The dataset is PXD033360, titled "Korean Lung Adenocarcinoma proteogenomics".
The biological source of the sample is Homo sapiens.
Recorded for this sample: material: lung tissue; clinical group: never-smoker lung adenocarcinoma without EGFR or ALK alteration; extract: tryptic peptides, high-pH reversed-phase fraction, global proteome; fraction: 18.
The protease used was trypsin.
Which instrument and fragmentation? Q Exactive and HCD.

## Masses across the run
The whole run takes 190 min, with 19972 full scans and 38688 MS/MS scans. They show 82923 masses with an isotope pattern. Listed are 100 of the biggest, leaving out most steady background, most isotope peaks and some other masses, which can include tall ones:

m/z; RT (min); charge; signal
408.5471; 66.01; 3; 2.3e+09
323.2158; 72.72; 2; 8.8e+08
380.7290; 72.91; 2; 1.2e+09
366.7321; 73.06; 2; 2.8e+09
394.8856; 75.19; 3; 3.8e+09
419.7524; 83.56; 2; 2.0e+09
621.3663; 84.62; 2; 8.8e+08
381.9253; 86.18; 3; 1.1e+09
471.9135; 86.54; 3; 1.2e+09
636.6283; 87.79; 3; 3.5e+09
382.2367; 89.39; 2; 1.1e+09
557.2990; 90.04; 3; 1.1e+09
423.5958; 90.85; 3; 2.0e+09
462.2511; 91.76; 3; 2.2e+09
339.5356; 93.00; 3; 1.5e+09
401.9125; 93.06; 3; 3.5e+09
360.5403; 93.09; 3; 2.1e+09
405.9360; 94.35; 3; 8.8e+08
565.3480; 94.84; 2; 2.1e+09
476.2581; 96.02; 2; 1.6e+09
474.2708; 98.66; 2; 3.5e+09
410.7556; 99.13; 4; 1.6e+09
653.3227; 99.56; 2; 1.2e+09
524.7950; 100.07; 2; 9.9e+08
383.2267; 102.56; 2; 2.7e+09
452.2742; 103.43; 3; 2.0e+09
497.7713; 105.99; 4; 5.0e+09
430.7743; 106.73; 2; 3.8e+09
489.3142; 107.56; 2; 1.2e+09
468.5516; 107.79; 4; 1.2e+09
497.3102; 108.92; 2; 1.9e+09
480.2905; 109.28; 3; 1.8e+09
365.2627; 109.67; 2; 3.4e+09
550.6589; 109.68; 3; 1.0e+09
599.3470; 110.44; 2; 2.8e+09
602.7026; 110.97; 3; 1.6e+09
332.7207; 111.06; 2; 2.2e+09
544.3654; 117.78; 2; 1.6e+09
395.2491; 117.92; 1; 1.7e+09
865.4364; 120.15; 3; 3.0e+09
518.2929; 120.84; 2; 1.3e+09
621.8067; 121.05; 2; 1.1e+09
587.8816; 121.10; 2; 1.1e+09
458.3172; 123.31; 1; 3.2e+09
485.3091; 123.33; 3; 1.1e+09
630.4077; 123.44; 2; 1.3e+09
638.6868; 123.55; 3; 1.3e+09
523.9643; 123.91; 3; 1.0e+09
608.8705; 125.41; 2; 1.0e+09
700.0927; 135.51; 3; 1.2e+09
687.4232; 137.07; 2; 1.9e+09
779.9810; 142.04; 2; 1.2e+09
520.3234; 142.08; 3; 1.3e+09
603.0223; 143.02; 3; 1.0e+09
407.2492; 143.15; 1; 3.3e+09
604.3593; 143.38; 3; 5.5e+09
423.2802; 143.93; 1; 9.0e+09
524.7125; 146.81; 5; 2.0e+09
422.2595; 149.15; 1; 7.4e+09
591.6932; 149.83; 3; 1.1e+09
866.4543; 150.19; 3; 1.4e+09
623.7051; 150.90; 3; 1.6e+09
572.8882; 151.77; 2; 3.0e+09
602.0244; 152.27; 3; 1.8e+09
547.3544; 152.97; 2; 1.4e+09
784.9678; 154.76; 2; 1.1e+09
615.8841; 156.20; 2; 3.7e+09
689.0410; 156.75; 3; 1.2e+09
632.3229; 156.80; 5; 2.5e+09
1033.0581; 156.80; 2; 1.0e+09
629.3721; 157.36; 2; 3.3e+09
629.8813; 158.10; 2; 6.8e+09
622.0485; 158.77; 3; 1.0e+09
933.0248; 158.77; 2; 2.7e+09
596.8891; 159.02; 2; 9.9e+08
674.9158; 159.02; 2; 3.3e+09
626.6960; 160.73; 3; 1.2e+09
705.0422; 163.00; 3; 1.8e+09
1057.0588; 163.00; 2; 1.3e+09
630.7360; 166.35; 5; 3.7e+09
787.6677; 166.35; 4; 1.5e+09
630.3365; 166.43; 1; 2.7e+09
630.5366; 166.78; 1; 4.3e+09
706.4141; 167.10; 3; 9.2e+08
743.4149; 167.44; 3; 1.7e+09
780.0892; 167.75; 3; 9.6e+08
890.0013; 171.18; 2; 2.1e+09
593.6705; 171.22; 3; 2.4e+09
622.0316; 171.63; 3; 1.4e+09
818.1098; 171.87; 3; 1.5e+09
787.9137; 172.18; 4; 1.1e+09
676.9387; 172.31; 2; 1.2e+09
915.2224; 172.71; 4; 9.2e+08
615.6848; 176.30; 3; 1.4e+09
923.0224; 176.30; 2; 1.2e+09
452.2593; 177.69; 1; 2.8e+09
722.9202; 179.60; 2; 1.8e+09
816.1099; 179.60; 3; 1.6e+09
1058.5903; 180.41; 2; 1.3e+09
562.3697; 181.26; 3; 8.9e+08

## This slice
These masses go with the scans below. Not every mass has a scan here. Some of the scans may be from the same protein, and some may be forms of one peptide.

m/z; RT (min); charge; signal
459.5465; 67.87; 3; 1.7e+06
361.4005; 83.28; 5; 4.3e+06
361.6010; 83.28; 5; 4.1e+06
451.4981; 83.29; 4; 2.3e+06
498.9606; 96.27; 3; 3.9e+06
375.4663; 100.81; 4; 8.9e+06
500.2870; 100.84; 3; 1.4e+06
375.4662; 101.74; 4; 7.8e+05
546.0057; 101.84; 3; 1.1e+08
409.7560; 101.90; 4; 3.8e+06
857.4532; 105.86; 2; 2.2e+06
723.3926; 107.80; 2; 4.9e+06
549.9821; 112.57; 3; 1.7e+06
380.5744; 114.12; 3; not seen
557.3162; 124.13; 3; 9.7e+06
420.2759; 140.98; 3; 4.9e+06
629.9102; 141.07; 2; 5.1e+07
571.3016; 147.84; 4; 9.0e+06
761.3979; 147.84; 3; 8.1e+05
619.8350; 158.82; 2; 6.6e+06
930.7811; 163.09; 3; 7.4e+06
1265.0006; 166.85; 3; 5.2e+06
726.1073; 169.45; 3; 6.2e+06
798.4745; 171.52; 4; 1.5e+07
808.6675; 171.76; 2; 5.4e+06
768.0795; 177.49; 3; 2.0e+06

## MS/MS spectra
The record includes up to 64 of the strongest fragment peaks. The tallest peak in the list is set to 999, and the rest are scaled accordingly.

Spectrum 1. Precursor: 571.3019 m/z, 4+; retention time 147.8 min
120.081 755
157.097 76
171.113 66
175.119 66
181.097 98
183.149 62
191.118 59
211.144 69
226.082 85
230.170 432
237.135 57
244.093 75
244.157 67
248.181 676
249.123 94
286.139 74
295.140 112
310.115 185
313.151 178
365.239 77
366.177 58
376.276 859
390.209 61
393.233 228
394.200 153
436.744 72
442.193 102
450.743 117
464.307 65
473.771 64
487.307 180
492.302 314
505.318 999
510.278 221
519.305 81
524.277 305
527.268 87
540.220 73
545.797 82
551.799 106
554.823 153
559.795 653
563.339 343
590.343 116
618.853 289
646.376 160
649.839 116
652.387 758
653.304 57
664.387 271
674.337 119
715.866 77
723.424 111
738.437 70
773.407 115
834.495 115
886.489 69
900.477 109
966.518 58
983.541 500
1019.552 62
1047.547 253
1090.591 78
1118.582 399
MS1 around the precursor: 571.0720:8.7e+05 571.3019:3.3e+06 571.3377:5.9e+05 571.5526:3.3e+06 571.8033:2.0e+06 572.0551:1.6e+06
Assigned peaks:
120.081	immonium F
226.082	internal NE-H2O
230.170	whole tag
244.093	internal NE
244.157	y2-H2O++
249.123	internal FT
295.140	internal PTN-H2O
313.151	internal PTN
376.276	y1
394.200	b5++
442.193	internal PTNE
450.743	b6++
487.307	y2-H2O
505.318	y2
524.277	b7++
559.795	b8++
649.839	b10-H2O++
652.387	y3
715.866	b11++
723.424	y4
900.477	b6
966.518	y6
1019.552	a7
1047.547	b7
1090.591	a8
1118.582	b8
Possible peptides:
1. [+229.1629]-DGHFTLFAPTNEAFEK[+229.1629] 0.99
From: Periostin (POSTN, Q15063)
Further peaks fit a co-eluting peptide: [+229.1629]-YVATLGVEVHPLVFHTNR (4+), giving y1 175.119, y3 390.209, b2 492.302, y4 527.268, b3 563.339, b4 664.387, y5 674.337, y6 773.407, b6 834.495, y7 886.489, y8 983.541

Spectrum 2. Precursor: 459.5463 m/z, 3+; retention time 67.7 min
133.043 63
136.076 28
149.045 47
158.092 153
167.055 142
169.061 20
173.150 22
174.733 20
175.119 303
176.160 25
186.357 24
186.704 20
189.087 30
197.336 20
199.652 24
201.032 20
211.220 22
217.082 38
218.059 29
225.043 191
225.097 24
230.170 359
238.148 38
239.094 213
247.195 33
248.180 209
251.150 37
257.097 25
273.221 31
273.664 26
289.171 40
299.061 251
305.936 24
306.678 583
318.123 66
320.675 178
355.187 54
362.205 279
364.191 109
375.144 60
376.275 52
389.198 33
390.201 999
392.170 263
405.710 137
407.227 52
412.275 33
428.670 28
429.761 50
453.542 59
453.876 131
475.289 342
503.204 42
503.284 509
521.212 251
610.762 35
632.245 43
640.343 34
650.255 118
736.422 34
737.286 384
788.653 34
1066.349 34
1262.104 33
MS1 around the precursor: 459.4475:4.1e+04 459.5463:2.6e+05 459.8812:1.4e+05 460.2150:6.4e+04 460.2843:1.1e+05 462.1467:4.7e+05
Assigned peaks:
133.043	immonium C(cam)
158.092	y1-NH3
175.119	y1
189.087	internal SE-CO
217.082	internal SE
218.059	internal GC[+57.0215]
225.097	internal HS
230.170	whole tag
251.150	internal IH
318.123	y2-NH3
320.675	b3++
355.187	b4-H2O++
362.205	a1
364.191	b4++
375.144	y3-NH3
390.201	b1
392.170	y3
428.670	y7-H2O++
453.542	parent-H2O+++
475.289	a2
503.204	y4-H2O
503.284	b2
521.212	y4
632.245	y5-H2O
640.343	b3
650.255	y5
737.286	y6
Possible peptides:
1. [+229.1629]-C[+57.0215]IHSEEGC[+57.0215]R 0.99
From: TNF receptor-associated factor 4 (TRAF4, Q9BUZ4)

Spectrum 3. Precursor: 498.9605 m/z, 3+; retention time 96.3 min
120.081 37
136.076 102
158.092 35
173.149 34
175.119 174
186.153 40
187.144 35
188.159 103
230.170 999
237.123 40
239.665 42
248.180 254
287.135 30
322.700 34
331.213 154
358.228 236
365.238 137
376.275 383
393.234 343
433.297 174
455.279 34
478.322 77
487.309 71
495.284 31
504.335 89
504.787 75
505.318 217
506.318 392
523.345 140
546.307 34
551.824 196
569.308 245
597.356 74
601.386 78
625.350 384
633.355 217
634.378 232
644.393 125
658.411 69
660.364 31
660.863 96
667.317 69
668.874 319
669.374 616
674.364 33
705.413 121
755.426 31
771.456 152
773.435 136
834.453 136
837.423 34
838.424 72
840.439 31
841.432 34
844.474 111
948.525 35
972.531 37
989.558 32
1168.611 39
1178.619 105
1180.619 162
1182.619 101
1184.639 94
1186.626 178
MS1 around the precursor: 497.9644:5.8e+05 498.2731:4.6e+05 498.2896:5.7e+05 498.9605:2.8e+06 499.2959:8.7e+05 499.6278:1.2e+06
Assigned peaks:
136.076	immonium Y
230.170	whole tag
322.700	y3-NH3++
331.213	y3++
365.238	a1
376.275	y1
393.234	b1
478.322	a2
487.309	y2-H2O
495.284	y6++
505.318	y2
506.318	b2
551.824	y7++
634.378	b3
644.393	y3-NH3
705.413	b4
773.435	y4-NH3
834.453	b5
844.474	y5-NH3
989.558	y6
Possible peptides:
1. [+229.1629]-YIQAEREK[+229.1629] 0.99
From: Serine/threonine-protein phosphatase 1 regulatory subunit 10 (PPP1R10, Q96QC0)

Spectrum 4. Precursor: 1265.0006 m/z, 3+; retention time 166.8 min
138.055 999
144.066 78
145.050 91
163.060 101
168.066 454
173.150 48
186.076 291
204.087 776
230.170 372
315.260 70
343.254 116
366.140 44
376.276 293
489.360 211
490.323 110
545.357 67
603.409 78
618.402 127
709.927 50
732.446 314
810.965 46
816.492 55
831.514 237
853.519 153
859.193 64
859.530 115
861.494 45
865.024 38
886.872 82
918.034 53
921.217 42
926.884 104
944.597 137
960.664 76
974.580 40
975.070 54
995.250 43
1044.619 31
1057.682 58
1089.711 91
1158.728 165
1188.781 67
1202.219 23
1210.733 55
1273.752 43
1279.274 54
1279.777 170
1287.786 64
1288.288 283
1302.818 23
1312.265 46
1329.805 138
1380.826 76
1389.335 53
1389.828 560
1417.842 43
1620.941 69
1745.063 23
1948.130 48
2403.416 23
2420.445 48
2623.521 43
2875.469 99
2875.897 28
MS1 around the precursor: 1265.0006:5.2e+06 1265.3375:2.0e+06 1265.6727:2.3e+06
Assigned peaks:
138.055	oxonium HexNAc fragment
144.066	oxonium HexNAc fragment
168.066	oxonium HexNAc-2H2O
186.076	oxonium HexNAc-H2O
204.087	oxonium HexNAc
230.170	whole tag
315.260	a1
343.254	b1
366.140	oxonium HexHexNAc
376.276	y1
489.360	y2
490.323	b2
545.357	b5++
603.409	b3
618.402	y3
732.446	y4
816.492	b10++
831.514	y5
859.193	Y0+++
859.530	Y0+++ iso1
926.884	Y1+++
944.597	y6
960.664	b4
1057.682	y7
1089.711	b5
1158.728	y8
1188.781	b6
1273.752	y9
1288.288	Y0++
1302.818	b7
1389.828	Y1++
1417.842	b8
1745.063	b11
Possible peptides:
1. [+229.1629]-IFLK[+229.1629]EVN[+1216.4229]DTLLVNELK[+229.1629] via the M+1 peak 0.90
From: Periostin (POSTN, Q15063)

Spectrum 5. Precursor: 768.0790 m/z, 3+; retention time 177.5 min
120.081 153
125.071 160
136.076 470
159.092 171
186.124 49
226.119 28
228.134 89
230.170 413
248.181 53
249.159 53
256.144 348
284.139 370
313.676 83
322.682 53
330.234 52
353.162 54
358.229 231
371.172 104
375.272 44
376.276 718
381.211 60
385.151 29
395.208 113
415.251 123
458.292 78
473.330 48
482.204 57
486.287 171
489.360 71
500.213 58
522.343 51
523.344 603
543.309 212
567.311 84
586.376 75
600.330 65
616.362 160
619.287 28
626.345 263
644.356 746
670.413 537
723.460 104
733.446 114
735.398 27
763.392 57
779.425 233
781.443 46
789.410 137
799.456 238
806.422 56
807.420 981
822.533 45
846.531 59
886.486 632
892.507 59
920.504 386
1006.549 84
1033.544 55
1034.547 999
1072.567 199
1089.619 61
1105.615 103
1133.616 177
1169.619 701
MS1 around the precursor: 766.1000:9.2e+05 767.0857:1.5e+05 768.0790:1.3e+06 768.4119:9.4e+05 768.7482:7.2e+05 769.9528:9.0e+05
Assigned peaks:
120.081	immonium F
136.076	immonium Y
159.092	immonium W
228.134	internal LN
230.170	whole tag
256.144	internal PW-CO
284.139	internal PW
330.234	a1
353.162	internal PWS-H2O
358.229	b1
371.172	internal PWS
376.276	y1
415.251	b2
458.292	a3
486.287	b3
500.213	internal PWSE
523.344	y2
543.309	b4
616.362	a5
626.345	b5-H2O
644.356	b5
670.413	y3
779.425	a6
781.443	y4-H2O
789.410	b6-H2O
799.456	y4
807.420	b6
886.486	y5
892.507	a7
920.504	b7
1006.549	a8
1034.547	b8
1072.567	y6
1105.615	a9
1133.616	b9
1169.619	y7
Possible peptides:
1. [+229.1629]-QGAGTYLNVPWSEFFK[+229.1629] 0.99
From: L-fucose kinase (FCSK, Q8N0W3)

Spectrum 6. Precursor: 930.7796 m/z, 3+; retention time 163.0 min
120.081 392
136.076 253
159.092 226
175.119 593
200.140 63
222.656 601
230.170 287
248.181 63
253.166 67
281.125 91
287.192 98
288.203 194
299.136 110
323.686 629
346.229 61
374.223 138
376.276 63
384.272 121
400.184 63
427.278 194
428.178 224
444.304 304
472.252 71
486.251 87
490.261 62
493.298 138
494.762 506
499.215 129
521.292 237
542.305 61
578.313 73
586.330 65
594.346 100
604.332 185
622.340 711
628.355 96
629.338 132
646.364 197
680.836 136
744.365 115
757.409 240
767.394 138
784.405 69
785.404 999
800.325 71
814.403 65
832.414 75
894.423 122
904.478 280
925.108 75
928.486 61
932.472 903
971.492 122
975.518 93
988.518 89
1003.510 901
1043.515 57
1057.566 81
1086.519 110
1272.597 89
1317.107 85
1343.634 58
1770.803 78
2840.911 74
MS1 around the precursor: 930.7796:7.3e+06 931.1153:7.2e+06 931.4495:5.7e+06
Assigned peaks:
120.081	immonium F
136.076	immonium Y
159.092	immonium W
175.119	y1
222.656	y3++
230.170	whole tag
281.125	internal PSN-H2O
287.192	b1
299.136	internal PSN
323.686	y5++
346.229	a2
374.223	b2
427.278	y3-NH3
428.178	internal PSNE
444.304	y3
472.252	internal SDIR
486.251	y8-NH3++
493.298	a3
494.762	y8++
499.215	internal SFTY
521.292	b3
542.305	y4-NH3
594.346	a4
604.332	b4-H2O
622.340	b4
628.355	y5-H2O
629.338	y5-NH3
646.364	y5
680.836	y11++
744.365	y6-NH3
757.409	a5
767.394	b5-H2O
785.404	b5
894.423	y15++
904.478	a6
925.108	parent-NH3+++
932.472	b6
971.492	y8-NH3
975.518	a7
988.518	y8
1003.510	b7
1086.519	y9-NH3
1272.597	y10-NH3
1343.634	y11-NH3
1770.803	y15-NH3
Possible peptides:
1. [+229.1629]-GSFTYFAPSNEAWDNLDSDIRR 0.99
From: Periostin (POSTN, Q15063)

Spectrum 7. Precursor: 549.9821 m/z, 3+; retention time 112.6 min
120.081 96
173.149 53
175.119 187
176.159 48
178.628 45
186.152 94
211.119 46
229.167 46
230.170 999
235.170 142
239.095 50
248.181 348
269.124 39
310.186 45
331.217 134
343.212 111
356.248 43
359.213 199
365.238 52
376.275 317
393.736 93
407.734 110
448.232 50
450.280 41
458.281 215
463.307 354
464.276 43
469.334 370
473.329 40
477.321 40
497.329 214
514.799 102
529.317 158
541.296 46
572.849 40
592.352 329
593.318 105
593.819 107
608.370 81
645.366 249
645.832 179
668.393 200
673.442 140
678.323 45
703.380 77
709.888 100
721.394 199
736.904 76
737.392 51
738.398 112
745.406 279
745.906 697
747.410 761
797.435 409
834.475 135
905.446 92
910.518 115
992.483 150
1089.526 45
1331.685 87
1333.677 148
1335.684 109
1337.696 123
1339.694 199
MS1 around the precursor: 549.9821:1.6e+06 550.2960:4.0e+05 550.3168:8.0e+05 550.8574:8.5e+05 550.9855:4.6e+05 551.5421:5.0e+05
Assigned peaks:
230.170	whole tag
331.217	a1
343.212	b4++
359.213	b1
376.275	y1
407.734	b5++
458.281	b2
463.307	y2
464.276	b6++
529.317	b3
592.352	y3
593.318	b8++
593.819	b8++ iso1
645.366	y9++
668.393	b4-NH3
703.380	y4-H2O
721.394	y4
797.435	b5-NH3
834.475	y5
910.518	b6-NH3
Possible peptides:
1. [+229.1629]-EVARELEESK[+229.1629] 0.99
From: AMP deaminase 3 (AMPD3, Q01432)

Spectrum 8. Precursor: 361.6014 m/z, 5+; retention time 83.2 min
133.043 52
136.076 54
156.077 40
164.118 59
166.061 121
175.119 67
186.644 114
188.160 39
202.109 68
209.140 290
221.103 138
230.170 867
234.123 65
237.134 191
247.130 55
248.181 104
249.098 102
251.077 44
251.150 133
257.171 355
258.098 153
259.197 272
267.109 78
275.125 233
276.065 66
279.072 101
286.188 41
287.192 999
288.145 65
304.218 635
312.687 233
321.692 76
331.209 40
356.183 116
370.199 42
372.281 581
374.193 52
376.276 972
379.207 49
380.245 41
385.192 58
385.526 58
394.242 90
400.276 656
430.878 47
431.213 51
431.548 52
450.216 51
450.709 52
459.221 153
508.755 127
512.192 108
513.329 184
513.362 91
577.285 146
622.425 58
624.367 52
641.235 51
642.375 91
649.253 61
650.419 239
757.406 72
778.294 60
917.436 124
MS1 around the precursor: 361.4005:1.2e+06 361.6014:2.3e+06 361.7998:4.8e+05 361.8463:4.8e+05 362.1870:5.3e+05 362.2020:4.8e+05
Assigned peaks:
133.043	immonium C(cam)
209.140	internal HV-CO
230.170	whole tag
237.134	internal HV
247.130	internal HH-CO
249.098	internal EH-H2O
251.150	internal IH
257.171	y2++
259.197	a1
267.109	internal EH
275.125	internal HH
276.065	internal C[+57.0215]D
287.192	b1
312.687	y3-H2O++
321.692	y3++
370.199	y4-H2O++
372.281	a2
374.193	internal HHV
376.276	y1
379.207	y4++
385.192	y7+++
385.526	y7+++ iso1
394.242	b5++
400.276	b2
430.878	y8+++
431.213	y8+++ iso1
431.548	y8+++ iso2
450.216	y5-H2O++
450.709	y5-NH3++
459.221	y5++
508.755	y6++
512.192	internal HVC[+57.0215]D
513.362	b3
577.285	y7++
622.425	a4
624.367	y3-H2O
642.375	y3
650.419	b4
757.406	y4
917.436	y5
Possible peptides:
1. [+229.1629]-GIIHHVC[+57.0215]DEHK[+229.1629] via the M+1 peak 0.99
From: DEP domain-containing mTOR-interacting protein (DEPTOR, Q8TB45)

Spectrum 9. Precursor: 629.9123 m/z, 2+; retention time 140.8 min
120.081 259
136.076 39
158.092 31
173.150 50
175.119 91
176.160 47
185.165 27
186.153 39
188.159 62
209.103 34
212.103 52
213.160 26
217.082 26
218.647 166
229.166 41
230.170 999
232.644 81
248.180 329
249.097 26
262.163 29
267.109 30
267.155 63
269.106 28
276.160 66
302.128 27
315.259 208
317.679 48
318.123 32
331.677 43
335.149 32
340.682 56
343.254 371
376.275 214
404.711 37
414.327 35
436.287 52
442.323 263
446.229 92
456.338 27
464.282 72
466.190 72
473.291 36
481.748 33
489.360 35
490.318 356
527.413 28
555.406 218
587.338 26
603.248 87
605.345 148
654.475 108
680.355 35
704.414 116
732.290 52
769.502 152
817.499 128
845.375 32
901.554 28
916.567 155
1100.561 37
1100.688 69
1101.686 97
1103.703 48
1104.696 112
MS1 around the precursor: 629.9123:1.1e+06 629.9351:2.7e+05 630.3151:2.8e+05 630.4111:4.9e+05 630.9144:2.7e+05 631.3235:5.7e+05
Assigned peaks:
230.170	whole tag
315.259	a1
343.254	b1
376.275	y1
414.327	a2
442.323	b2
473.291	y2-NH3
490.318	y2
527.413	a3
555.406	b3
587.338	y3-H2O
605.345	y3
654.475	b4
704.414	y4
769.502	b5
817.499	y5
916.567	y6
Possible peptides:
1. [+229.1629]-IVLVDNK[+229.1629] 0.99
From: Immunoglobulin J chain (JCHAIN, P01591)

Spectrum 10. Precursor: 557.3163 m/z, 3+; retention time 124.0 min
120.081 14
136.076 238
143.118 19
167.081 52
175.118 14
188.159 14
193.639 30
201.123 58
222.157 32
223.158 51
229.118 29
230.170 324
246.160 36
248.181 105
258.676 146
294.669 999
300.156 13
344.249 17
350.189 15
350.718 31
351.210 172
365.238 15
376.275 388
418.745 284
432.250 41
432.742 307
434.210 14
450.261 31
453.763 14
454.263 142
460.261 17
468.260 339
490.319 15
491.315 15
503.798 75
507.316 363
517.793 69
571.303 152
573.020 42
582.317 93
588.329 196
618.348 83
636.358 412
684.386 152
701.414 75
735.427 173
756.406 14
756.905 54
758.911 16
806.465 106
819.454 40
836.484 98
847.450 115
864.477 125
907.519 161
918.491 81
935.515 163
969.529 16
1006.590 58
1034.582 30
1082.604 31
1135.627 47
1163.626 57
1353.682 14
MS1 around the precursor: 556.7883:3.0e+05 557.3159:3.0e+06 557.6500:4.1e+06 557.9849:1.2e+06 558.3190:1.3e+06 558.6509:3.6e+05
Assigned peaks:
136.076	immonium Y
193.639	b1++
201.123	internal DL-CO
229.118	internal DL
230.170	whole tag
294.669	b3++
300.156	internal AVE
351.210	b4++
376.275	y1
432.742	b5++
468.260	b6++
507.316	y2
517.793	b7++
571.303	b3-NH3
582.317	b8++
588.329	b3
618.348	y3-H2O
636.358	y3
684.386	b4-NH3
701.414	b4
735.427	y4
806.465	y5
836.484	a5
847.450	b5-NH3
864.477	b5
907.519	a6
918.491	b6-NH3
935.515	b6
969.529	y6
1006.590	a7
1034.582	b7
1082.604	y7
1135.627	a8
1163.626	b8
Possible peptides:
1. [+229.1629]-RSDLYAVEMK[+229.1629] 0.99
From: Omega-amidase NIT2 (NIT2, Q9NQR4)

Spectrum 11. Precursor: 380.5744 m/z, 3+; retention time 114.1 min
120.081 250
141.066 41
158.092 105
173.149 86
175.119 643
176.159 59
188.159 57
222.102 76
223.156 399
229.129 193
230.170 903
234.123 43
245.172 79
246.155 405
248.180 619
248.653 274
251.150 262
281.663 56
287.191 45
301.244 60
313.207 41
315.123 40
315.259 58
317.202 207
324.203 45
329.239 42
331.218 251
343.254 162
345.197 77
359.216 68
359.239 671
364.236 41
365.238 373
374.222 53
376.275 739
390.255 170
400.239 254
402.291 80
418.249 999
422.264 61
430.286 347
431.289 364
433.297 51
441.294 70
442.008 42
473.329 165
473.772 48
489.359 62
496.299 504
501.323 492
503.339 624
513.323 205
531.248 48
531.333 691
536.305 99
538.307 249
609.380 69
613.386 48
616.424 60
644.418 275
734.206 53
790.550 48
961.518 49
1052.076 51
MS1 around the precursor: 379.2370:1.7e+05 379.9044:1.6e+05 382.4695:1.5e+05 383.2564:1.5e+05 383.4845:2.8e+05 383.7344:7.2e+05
Assigned peaks:
158.092	y1-NH3
175.119	y1
223.156	internal LH-CO
229.129	y2-NH3
230.170	whole tag
246.155	y2
248.653	y4++
251.150	internal LH
331.218	b1
359.239	y3
364.236	internal LLH
390.255	a2
400.239	b2-H2O
418.249	b2
496.299	y4
503.339	a3
513.323	b3-H2O
531.333	b3
609.380	y5
616.424	a4
644.418	b4
Possible peptides:
1. [+229.1629]-TSLLHIAR 0.99
From: DENN domain-containing protein 4C (DENND4C, Q5VZ89)

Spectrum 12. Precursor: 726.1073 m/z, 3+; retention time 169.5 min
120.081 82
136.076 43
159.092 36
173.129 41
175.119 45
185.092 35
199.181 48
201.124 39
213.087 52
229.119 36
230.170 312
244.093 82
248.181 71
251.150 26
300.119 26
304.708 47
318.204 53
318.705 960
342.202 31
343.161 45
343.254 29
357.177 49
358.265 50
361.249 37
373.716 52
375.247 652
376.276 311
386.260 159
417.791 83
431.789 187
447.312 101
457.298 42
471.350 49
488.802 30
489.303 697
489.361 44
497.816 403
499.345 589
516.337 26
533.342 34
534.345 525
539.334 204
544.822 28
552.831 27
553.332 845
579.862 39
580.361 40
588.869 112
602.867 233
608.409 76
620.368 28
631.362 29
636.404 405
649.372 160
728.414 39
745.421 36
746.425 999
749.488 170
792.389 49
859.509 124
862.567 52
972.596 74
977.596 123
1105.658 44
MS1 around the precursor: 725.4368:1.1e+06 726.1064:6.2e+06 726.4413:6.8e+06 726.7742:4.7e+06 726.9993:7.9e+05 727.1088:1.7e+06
Assigned peaks:
185.092	internal PD-CO
201.124	internal ID-CO
213.087	internal PD
229.119	internal ID
230.170	whole tag
244.093	internal DQ
251.150	internal IH
300.119	internal PDS
318.705	b4++
342.202	internal LID
343.161	internal DQV
357.177	internal IDQ
358.265	a2
373.716	y5++
375.247	b5++
376.276	y1
386.260	b2
431.789	b6++
447.312	y2
471.350	a3
489.303	b7++
499.345	b3
516.337	y3-H2O
534.345	y3
544.822	b8-NH3++
553.332	b8++
602.867	b9++
608.409	a4
631.362	y4-H2O
636.404	b4
649.372	y4
728.414	y5-H2O
746.425	y5
749.488	b5
859.509	y6
862.567	b6
972.596	y7
977.596	b7
1105.658	b8
Possible peptides:
1. [+229.1629]-GVIHLIDQVLIPDSAK[+229.1629] 0.99
From: Periostin (POSTN, Q15063)

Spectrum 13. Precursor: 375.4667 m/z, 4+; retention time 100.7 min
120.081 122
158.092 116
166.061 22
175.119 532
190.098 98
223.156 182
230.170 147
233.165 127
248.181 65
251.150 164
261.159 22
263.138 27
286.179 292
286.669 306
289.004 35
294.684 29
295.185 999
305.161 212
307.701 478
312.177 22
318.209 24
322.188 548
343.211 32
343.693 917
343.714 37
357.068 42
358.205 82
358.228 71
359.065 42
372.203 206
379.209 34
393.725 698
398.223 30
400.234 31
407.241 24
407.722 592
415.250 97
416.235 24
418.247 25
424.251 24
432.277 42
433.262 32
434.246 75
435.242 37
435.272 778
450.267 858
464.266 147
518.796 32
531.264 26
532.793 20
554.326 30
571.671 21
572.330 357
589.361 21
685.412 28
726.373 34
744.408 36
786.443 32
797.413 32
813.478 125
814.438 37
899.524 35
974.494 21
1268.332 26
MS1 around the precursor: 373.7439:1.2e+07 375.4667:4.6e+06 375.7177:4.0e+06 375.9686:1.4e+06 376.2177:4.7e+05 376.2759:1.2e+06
Assigned peaks:
120.081	immonium F
158.092	y1-NH3
175.119	y1
223.156	internal IH-CO
230.170	whole tag
233.165	internal IF-CO
251.150	internal IH
261.159	internal IF
286.179	b3++
286.669	y4++
305.161	y2-NH3
322.188	y2
343.211	y5++
343.693	b4++
358.228	b1
372.203	b5++
379.209	internal GAIH
398.223	b2-NH3
407.241	y7++
407.722	b6++
415.250	b2
418.247	y3-NH3
435.272	y3
464.266	b7++
532.793	b8++
554.326	b3-NH3
572.330	y4
685.412	y5
726.373	b5-NH3
786.443	a6
797.413	b6-NH3
813.478	y7
814.438	b6
Possible peptides:
1. [+229.1629]-QGRN[+0.9840]GAIHIFR 0.90
From: Periostin (POSTN, Q15063)

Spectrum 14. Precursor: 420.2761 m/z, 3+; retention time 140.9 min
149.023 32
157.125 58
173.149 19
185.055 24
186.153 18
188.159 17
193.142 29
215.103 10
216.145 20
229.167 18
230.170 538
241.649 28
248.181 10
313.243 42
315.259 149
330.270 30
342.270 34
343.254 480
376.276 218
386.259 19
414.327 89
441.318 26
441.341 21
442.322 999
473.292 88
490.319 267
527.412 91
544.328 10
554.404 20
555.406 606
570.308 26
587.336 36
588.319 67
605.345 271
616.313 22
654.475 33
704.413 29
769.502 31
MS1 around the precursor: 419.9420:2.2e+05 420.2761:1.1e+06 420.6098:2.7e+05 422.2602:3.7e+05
Same neutral mass as scan 9, at another charge and at about the same time. Recurring here: that scan's b2, b3, b4, b5, y1, y2, y3 and y4.
Assigned peaks:
215.103	internal VD
230.170	whole tag
315.259	a1
343.254	b1
376.276	y1
414.327	a2
442.322	b2
473.292	y2-NH3
490.319	y2
527.412	a3
555.406	b3
587.336	y3-H2O
588.319	y3-NH3
605.345	y3
654.475	b4
704.413	y4
769.502	b5
Possible peptides:
1. [+229.1629]-IVLVDNK[+229.1629] 0.99
From: Immunoglobulin J chain (JCHAIN, P01591)

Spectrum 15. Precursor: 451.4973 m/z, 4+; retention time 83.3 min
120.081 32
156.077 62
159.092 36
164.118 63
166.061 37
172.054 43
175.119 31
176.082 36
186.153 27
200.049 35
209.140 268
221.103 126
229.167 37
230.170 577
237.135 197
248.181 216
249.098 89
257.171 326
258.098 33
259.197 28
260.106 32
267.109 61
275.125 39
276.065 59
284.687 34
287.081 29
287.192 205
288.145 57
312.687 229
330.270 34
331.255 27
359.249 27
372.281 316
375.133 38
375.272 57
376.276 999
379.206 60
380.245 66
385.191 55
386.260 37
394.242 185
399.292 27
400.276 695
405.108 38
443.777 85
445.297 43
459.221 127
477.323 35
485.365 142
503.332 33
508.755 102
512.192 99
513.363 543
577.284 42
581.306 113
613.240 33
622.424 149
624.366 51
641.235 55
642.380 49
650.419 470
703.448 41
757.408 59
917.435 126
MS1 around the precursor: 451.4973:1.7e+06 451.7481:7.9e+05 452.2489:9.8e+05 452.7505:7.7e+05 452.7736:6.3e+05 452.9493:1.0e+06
Assigned peaks:
209.140	internal HV-CO
230.170	whole tag
237.135	internal HV
249.098	internal EH-H2O
257.171	y2++
259.197	a1
260.106	internal VC[+57.0215]
267.109	internal EH
275.125	internal HH
276.065	internal C[+57.0215]D
287.192	b1
312.687	y3-H2O++
359.249	y1-NH3
372.281	a2
375.133	internal VC[+57.0215]D
376.276	y1
379.206	y4++
385.191	y7+++
394.242	b5++
400.276	b2
405.108	internal C[+57.0215]DE
443.777	b6++
459.221	y5++
485.365	a3
508.755	y6++
512.192	internal HVC[+57.0215]D
513.363	b3
577.284	y7++
581.306	b8++
622.424	a4
624.366	y3-H2O
642.380	y3
650.419	b4
757.408	y4
917.435	y5
Possible peptides:
1. [+229.1629]-GIIHHVC[+57.0215]DEHK[+229.1629] 0.99
From: DEP domain-containing mTOR-interacting protein (DEPTOR, Q8TB45)

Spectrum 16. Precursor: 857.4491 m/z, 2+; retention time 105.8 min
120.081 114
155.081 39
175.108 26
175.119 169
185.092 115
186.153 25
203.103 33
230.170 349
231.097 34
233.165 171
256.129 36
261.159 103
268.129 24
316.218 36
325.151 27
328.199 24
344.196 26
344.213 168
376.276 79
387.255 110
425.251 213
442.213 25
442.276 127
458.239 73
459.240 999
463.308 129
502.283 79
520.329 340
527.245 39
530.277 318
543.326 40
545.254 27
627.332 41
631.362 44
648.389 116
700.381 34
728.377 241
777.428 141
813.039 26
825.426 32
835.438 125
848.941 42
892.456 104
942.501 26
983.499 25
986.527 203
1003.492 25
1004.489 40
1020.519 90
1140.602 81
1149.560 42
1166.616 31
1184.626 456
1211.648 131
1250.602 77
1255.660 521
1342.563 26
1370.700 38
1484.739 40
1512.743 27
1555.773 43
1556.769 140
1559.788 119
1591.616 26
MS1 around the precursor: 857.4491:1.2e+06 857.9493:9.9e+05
Assigned peaks:
155.081	internal PG
175.108	internal TT-CO
175.119	y1
185.092	internal TT-H2O
203.103	internal TT
230.170	whole tag
256.129	internal TPG
316.218	a1
328.199	y3-NH3
344.213	b1
425.251	y4-NH3
442.213	b2-NH3
442.276	y4
459.240	b2
502.283	a3
530.277	b3
543.326	y5
545.254	internal PGTSTT
627.332	b4
700.381	a5
728.377	b5
825.426	b6
848.941	parent-NH3++
983.499	b8
986.527	y10
1166.616	y12-H2O
1184.626	y12
1255.660	y13
1370.700	y14
Possible peptides:
1. [+229.1629]-NDAPTPGTSTTPGLR 0.99
From: Transducin-like enhancer protein 3 (TLE3, Q04726)

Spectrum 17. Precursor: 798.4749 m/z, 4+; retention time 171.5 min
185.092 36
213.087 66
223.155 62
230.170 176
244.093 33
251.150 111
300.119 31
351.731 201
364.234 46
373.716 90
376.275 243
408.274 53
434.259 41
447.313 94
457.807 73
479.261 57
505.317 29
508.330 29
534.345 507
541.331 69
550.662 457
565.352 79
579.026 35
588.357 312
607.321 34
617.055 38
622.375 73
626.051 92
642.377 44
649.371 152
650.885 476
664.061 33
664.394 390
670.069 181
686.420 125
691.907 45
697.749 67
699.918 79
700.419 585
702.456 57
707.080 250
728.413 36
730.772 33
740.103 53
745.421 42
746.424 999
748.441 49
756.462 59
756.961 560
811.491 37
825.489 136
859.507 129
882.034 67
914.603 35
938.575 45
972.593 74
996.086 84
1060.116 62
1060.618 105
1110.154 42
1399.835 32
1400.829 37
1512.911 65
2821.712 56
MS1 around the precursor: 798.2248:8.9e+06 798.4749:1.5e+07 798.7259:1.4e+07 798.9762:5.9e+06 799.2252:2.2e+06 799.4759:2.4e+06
Assigned peaks:
185.092	internal PD-CO
213.087	internal PD
223.155	internal IH-CO
230.170	whole tag
244.093	internal DQ
251.150	internal IH
300.119	internal PDS
351.731	b2++
364.234	internal IHL
373.716	y5++
376.275	y1
408.274	b3++
447.313	y2
457.807	b4++
479.261	internal HLID
508.330	b5++
534.345	y3
550.662	b11+++
565.352	b6++
588.357	b12+++
622.375	b7++
626.051	b13+++
642.377	b8-NH3++
649.371	y4
650.885	b8++
664.394	b14+++
691.907	b9-NH3++
700.419	b9++
702.456	b2
707.080	b15+++
728.413	y5-H2O
740.103	b16+++
746.424	y5
748.441	b10-NH3++
756.961	b10++
825.489	b11++
859.507	y6
882.034	b12++
914.603	b4
938.575	b13++
972.593	y7
996.086	b14++
1060.116	b15++
1060.618	b15++ iso1
1399.835	b9
1400.829	b9 iso1
1512.911	b10
Possible peptides:
1. [+229.1629]-K[+229.1629]DIVTNNGVIHLIDQVLIPDSAK[+229.1629] via the M+1 peak 0.95
From: Periostin (POSTN, Q15063)

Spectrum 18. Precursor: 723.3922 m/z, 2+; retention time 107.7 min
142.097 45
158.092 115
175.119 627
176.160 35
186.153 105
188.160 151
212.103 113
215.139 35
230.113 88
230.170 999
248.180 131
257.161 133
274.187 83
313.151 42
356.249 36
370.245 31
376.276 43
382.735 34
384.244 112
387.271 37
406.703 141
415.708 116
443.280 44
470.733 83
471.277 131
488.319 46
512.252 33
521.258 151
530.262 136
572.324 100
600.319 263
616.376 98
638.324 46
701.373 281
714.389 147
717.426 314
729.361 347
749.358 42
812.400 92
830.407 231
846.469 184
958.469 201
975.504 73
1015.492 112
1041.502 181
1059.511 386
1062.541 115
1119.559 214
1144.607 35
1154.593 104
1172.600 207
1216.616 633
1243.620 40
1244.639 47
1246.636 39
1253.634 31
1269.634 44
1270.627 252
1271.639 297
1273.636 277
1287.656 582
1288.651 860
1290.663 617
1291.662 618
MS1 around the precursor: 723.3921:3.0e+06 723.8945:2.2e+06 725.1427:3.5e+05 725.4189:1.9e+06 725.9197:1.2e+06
Assigned peaks:
158.092	y1-NH3
175.119	y1
230.170	whole tag
257.161	y2-NH3
274.187	y2
356.249	a2
370.245	y3-NH3
384.244	b2
387.271	y3
443.280	a3
471.277	b3
488.319	y4
572.324	a4
600.319	b4
616.376	y5
714.389	parent-H2O++
717.426	y6
729.361	b5
812.400	b6-H2O
830.407	b6
846.469	y7
958.469	b7
975.504	y8
1041.502	b8-H2O
1059.511	b8
1062.541	y9
1119.559	y10
1144.607	a9
1154.593	b9-H2O
1172.600	b9
Possible peptides:
1. [+229.1629]-PGSEETQTLVR 0.99
From: Elongation factor 1-gamma (EEF1G, P26641)

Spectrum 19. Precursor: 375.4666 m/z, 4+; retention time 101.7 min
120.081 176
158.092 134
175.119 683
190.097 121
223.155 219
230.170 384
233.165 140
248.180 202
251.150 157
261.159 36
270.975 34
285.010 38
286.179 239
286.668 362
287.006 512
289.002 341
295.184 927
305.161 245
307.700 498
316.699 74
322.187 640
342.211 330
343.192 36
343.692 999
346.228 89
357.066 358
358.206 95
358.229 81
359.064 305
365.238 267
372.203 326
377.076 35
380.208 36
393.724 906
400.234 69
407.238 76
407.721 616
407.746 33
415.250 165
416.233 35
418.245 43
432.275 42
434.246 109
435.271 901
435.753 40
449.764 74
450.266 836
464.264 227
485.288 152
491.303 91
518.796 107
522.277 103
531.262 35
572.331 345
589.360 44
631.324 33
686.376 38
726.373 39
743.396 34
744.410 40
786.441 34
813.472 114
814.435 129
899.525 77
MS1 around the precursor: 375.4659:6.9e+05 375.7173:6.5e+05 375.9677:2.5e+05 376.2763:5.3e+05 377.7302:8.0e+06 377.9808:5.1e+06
The same precursor as scan 13. Shared peaks include scan 13's b7++, y1, y2, y3, y4, y4++, y7 and y7++.
Assigned peaks:
120.081	immonium F
158.092	y1-NH3
175.119	y1
223.155	internal IH-CO
230.170	whole tag
233.165	internal IF-CO
251.150	internal IH
261.159	internal IF
286.179	b3++
286.668	y4++
305.161	y2-NH3
322.187	y2
343.692	b4++
358.229	b1
372.203	b5++
407.238	y7++
407.721	b6++
415.250	b2
418.245	y3-NH3
435.271	y3
464.264	b7++
572.331	y4
686.376	b4
726.373	b5-NH3
743.396	b5
786.441	a6
813.472	y7
814.435	b6
Possible peptides:
1. [+229.1629]-QGRN[+0.9840]GAIHIFR 0.90
From: Periostin (POSTN, Q15063)

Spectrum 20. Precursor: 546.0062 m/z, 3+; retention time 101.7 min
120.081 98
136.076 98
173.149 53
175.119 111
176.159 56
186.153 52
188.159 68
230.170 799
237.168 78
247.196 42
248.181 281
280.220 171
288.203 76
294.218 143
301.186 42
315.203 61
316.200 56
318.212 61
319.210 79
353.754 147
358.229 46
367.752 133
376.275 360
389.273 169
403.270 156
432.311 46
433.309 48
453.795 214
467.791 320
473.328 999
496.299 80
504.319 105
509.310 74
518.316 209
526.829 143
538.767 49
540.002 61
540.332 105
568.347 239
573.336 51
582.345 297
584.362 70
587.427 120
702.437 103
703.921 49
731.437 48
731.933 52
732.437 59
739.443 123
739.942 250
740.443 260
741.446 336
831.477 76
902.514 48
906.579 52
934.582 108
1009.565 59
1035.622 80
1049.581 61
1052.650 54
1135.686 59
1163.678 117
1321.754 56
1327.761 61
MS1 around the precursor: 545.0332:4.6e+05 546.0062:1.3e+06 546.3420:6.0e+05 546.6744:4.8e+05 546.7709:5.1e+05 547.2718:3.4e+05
Assigned peaks:
120.081	immonium F
230.170	whole tag
237.168	y2++
294.218	b1++
367.752	b2++
376.275	y1
403.270	b3++
467.791	b4++
473.328	y2
509.310	b5-H2O++
518.316	b5++
540.002	parent-H2O+++
540.332	parent-NH3+++
573.336	b6-H2O++
582.345	b6++
584.362	y3-NH3
587.427	b1
702.437	y4
831.477	y5
902.514	y6
906.579	a4
934.582	b4
1035.622	b5
1049.581	y7
1135.686	a6
1163.678	b6
Possible peptides:
1. [+229.1629]-K[+229.1629]FAETQPK[+229.1629] 0.99
From: Elongation factor 1-gamma (EEF1G, P26641)

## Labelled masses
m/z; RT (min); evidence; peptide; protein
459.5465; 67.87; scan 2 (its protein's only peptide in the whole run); [+229.1629]-C[+57.0215]IHSEEGC[+57.0215]R; TRAF4 (rests on one peptide)
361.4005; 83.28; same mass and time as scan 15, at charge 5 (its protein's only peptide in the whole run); [+229.1629]-GIIHHVC[+57.0215]DEHK[+229.1629]; DEPTOR (rests on one peptide)
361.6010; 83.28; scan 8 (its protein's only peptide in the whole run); [+229.1629]-GIIHHVC[+57.0215]DEHK[+229.1629] via the M+1 peak; DEPTOR (rests on one peptide)
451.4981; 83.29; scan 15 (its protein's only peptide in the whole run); [+229.1629]-GIIHHVC[+57.0215]DEHK[+229.1629]; DEPTOR (rests on one peptide)
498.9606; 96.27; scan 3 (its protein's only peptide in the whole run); [+229.1629]-YIQAEREK[+229.1629]; PPP1R10 (rests on one peptide)
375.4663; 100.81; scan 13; [+229.1629]-QGRN[+0.9840]GAIHIFR; POSTN
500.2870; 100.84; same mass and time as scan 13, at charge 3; [+229.1629]-QGRN[+0.9840]GAIHIFR; POSTN
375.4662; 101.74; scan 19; [+229.1629]-QGRN[+0.9840]GAIHIFR; POSTN
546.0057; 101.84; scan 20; [+229.1629]-K[+229.1629]FAETQPK[+229.1629]; EEF1G
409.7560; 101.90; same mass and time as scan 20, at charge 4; [+229.1629]-K[+229.1629]FAETQPK[+229.1629]; EEF1G
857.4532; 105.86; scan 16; [+229.1629]-NDAPTPGTSTTPGLR; TLE3
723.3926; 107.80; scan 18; [+229.1629]-PGSEETQTLVR; EEF1G
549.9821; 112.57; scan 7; [+229.1629]-EVARELEESK[+229.1629]; AMPD3
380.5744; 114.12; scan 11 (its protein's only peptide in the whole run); [+229.1629]-TSLLHIAR; DENND4C (rests on one peptide)
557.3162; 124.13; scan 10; [+229.1629]-RSDLYAVEMK[+229.1629]; NIT2
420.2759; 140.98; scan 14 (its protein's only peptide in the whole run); [+229.1629]-IVLVDNK[+229.1629]; JCHAIN (rests on one peptide)
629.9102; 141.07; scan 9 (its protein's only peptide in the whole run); [+229.1629]-IVLVDNK[+229.1629]; JCHAIN (rests on one peptide)
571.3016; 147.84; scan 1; [+229.1629]-DGHFTLFAPTNEAFEK[+229.1629]; POSTN
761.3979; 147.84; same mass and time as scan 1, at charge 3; [+229.1629]-DGHFTLFAPTNEAFEK[+229.1629]; POSTN
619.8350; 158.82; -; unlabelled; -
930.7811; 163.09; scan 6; [+229.1629]-GSFTYFAPSNEAWDNLDSDIRR; POSTN
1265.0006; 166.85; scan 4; [+229.1629]-IFLK[+229.1629]EVN[+1216.4229]DTLLVNELK[+229.1629] via the M+1 peak; POSTN
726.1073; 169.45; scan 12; [+229.1629]-GVIHLIDQVLIPDSAK[+229.1629]; POSTN
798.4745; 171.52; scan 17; [+229.1629]-K[+229.1629]DIVTNNGVIHLIDQVLIPDSAK[+229.1629] via the M+1 peak; POSTN
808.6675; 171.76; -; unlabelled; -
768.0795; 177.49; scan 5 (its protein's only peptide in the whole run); [+229.1629]-QGAGTYLNVPWSEFFK[+229.1629]; FCSK (rests on one peptide)

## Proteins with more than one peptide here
- Scans 1, 4, 6, 12, 13, 17 and 19: 6 peptides of Periostin (POSTN, Q15063). These scans cover residues 130-151, 266-281, 349-371, 479-489 and 593-608 of its 836 residues.
- Scans 18 and 20: 2 peptides of Elongation factor 1-gamma (EEF1G, P26641). These scans cover residues 220-227 and 404-414 of its 437 residues.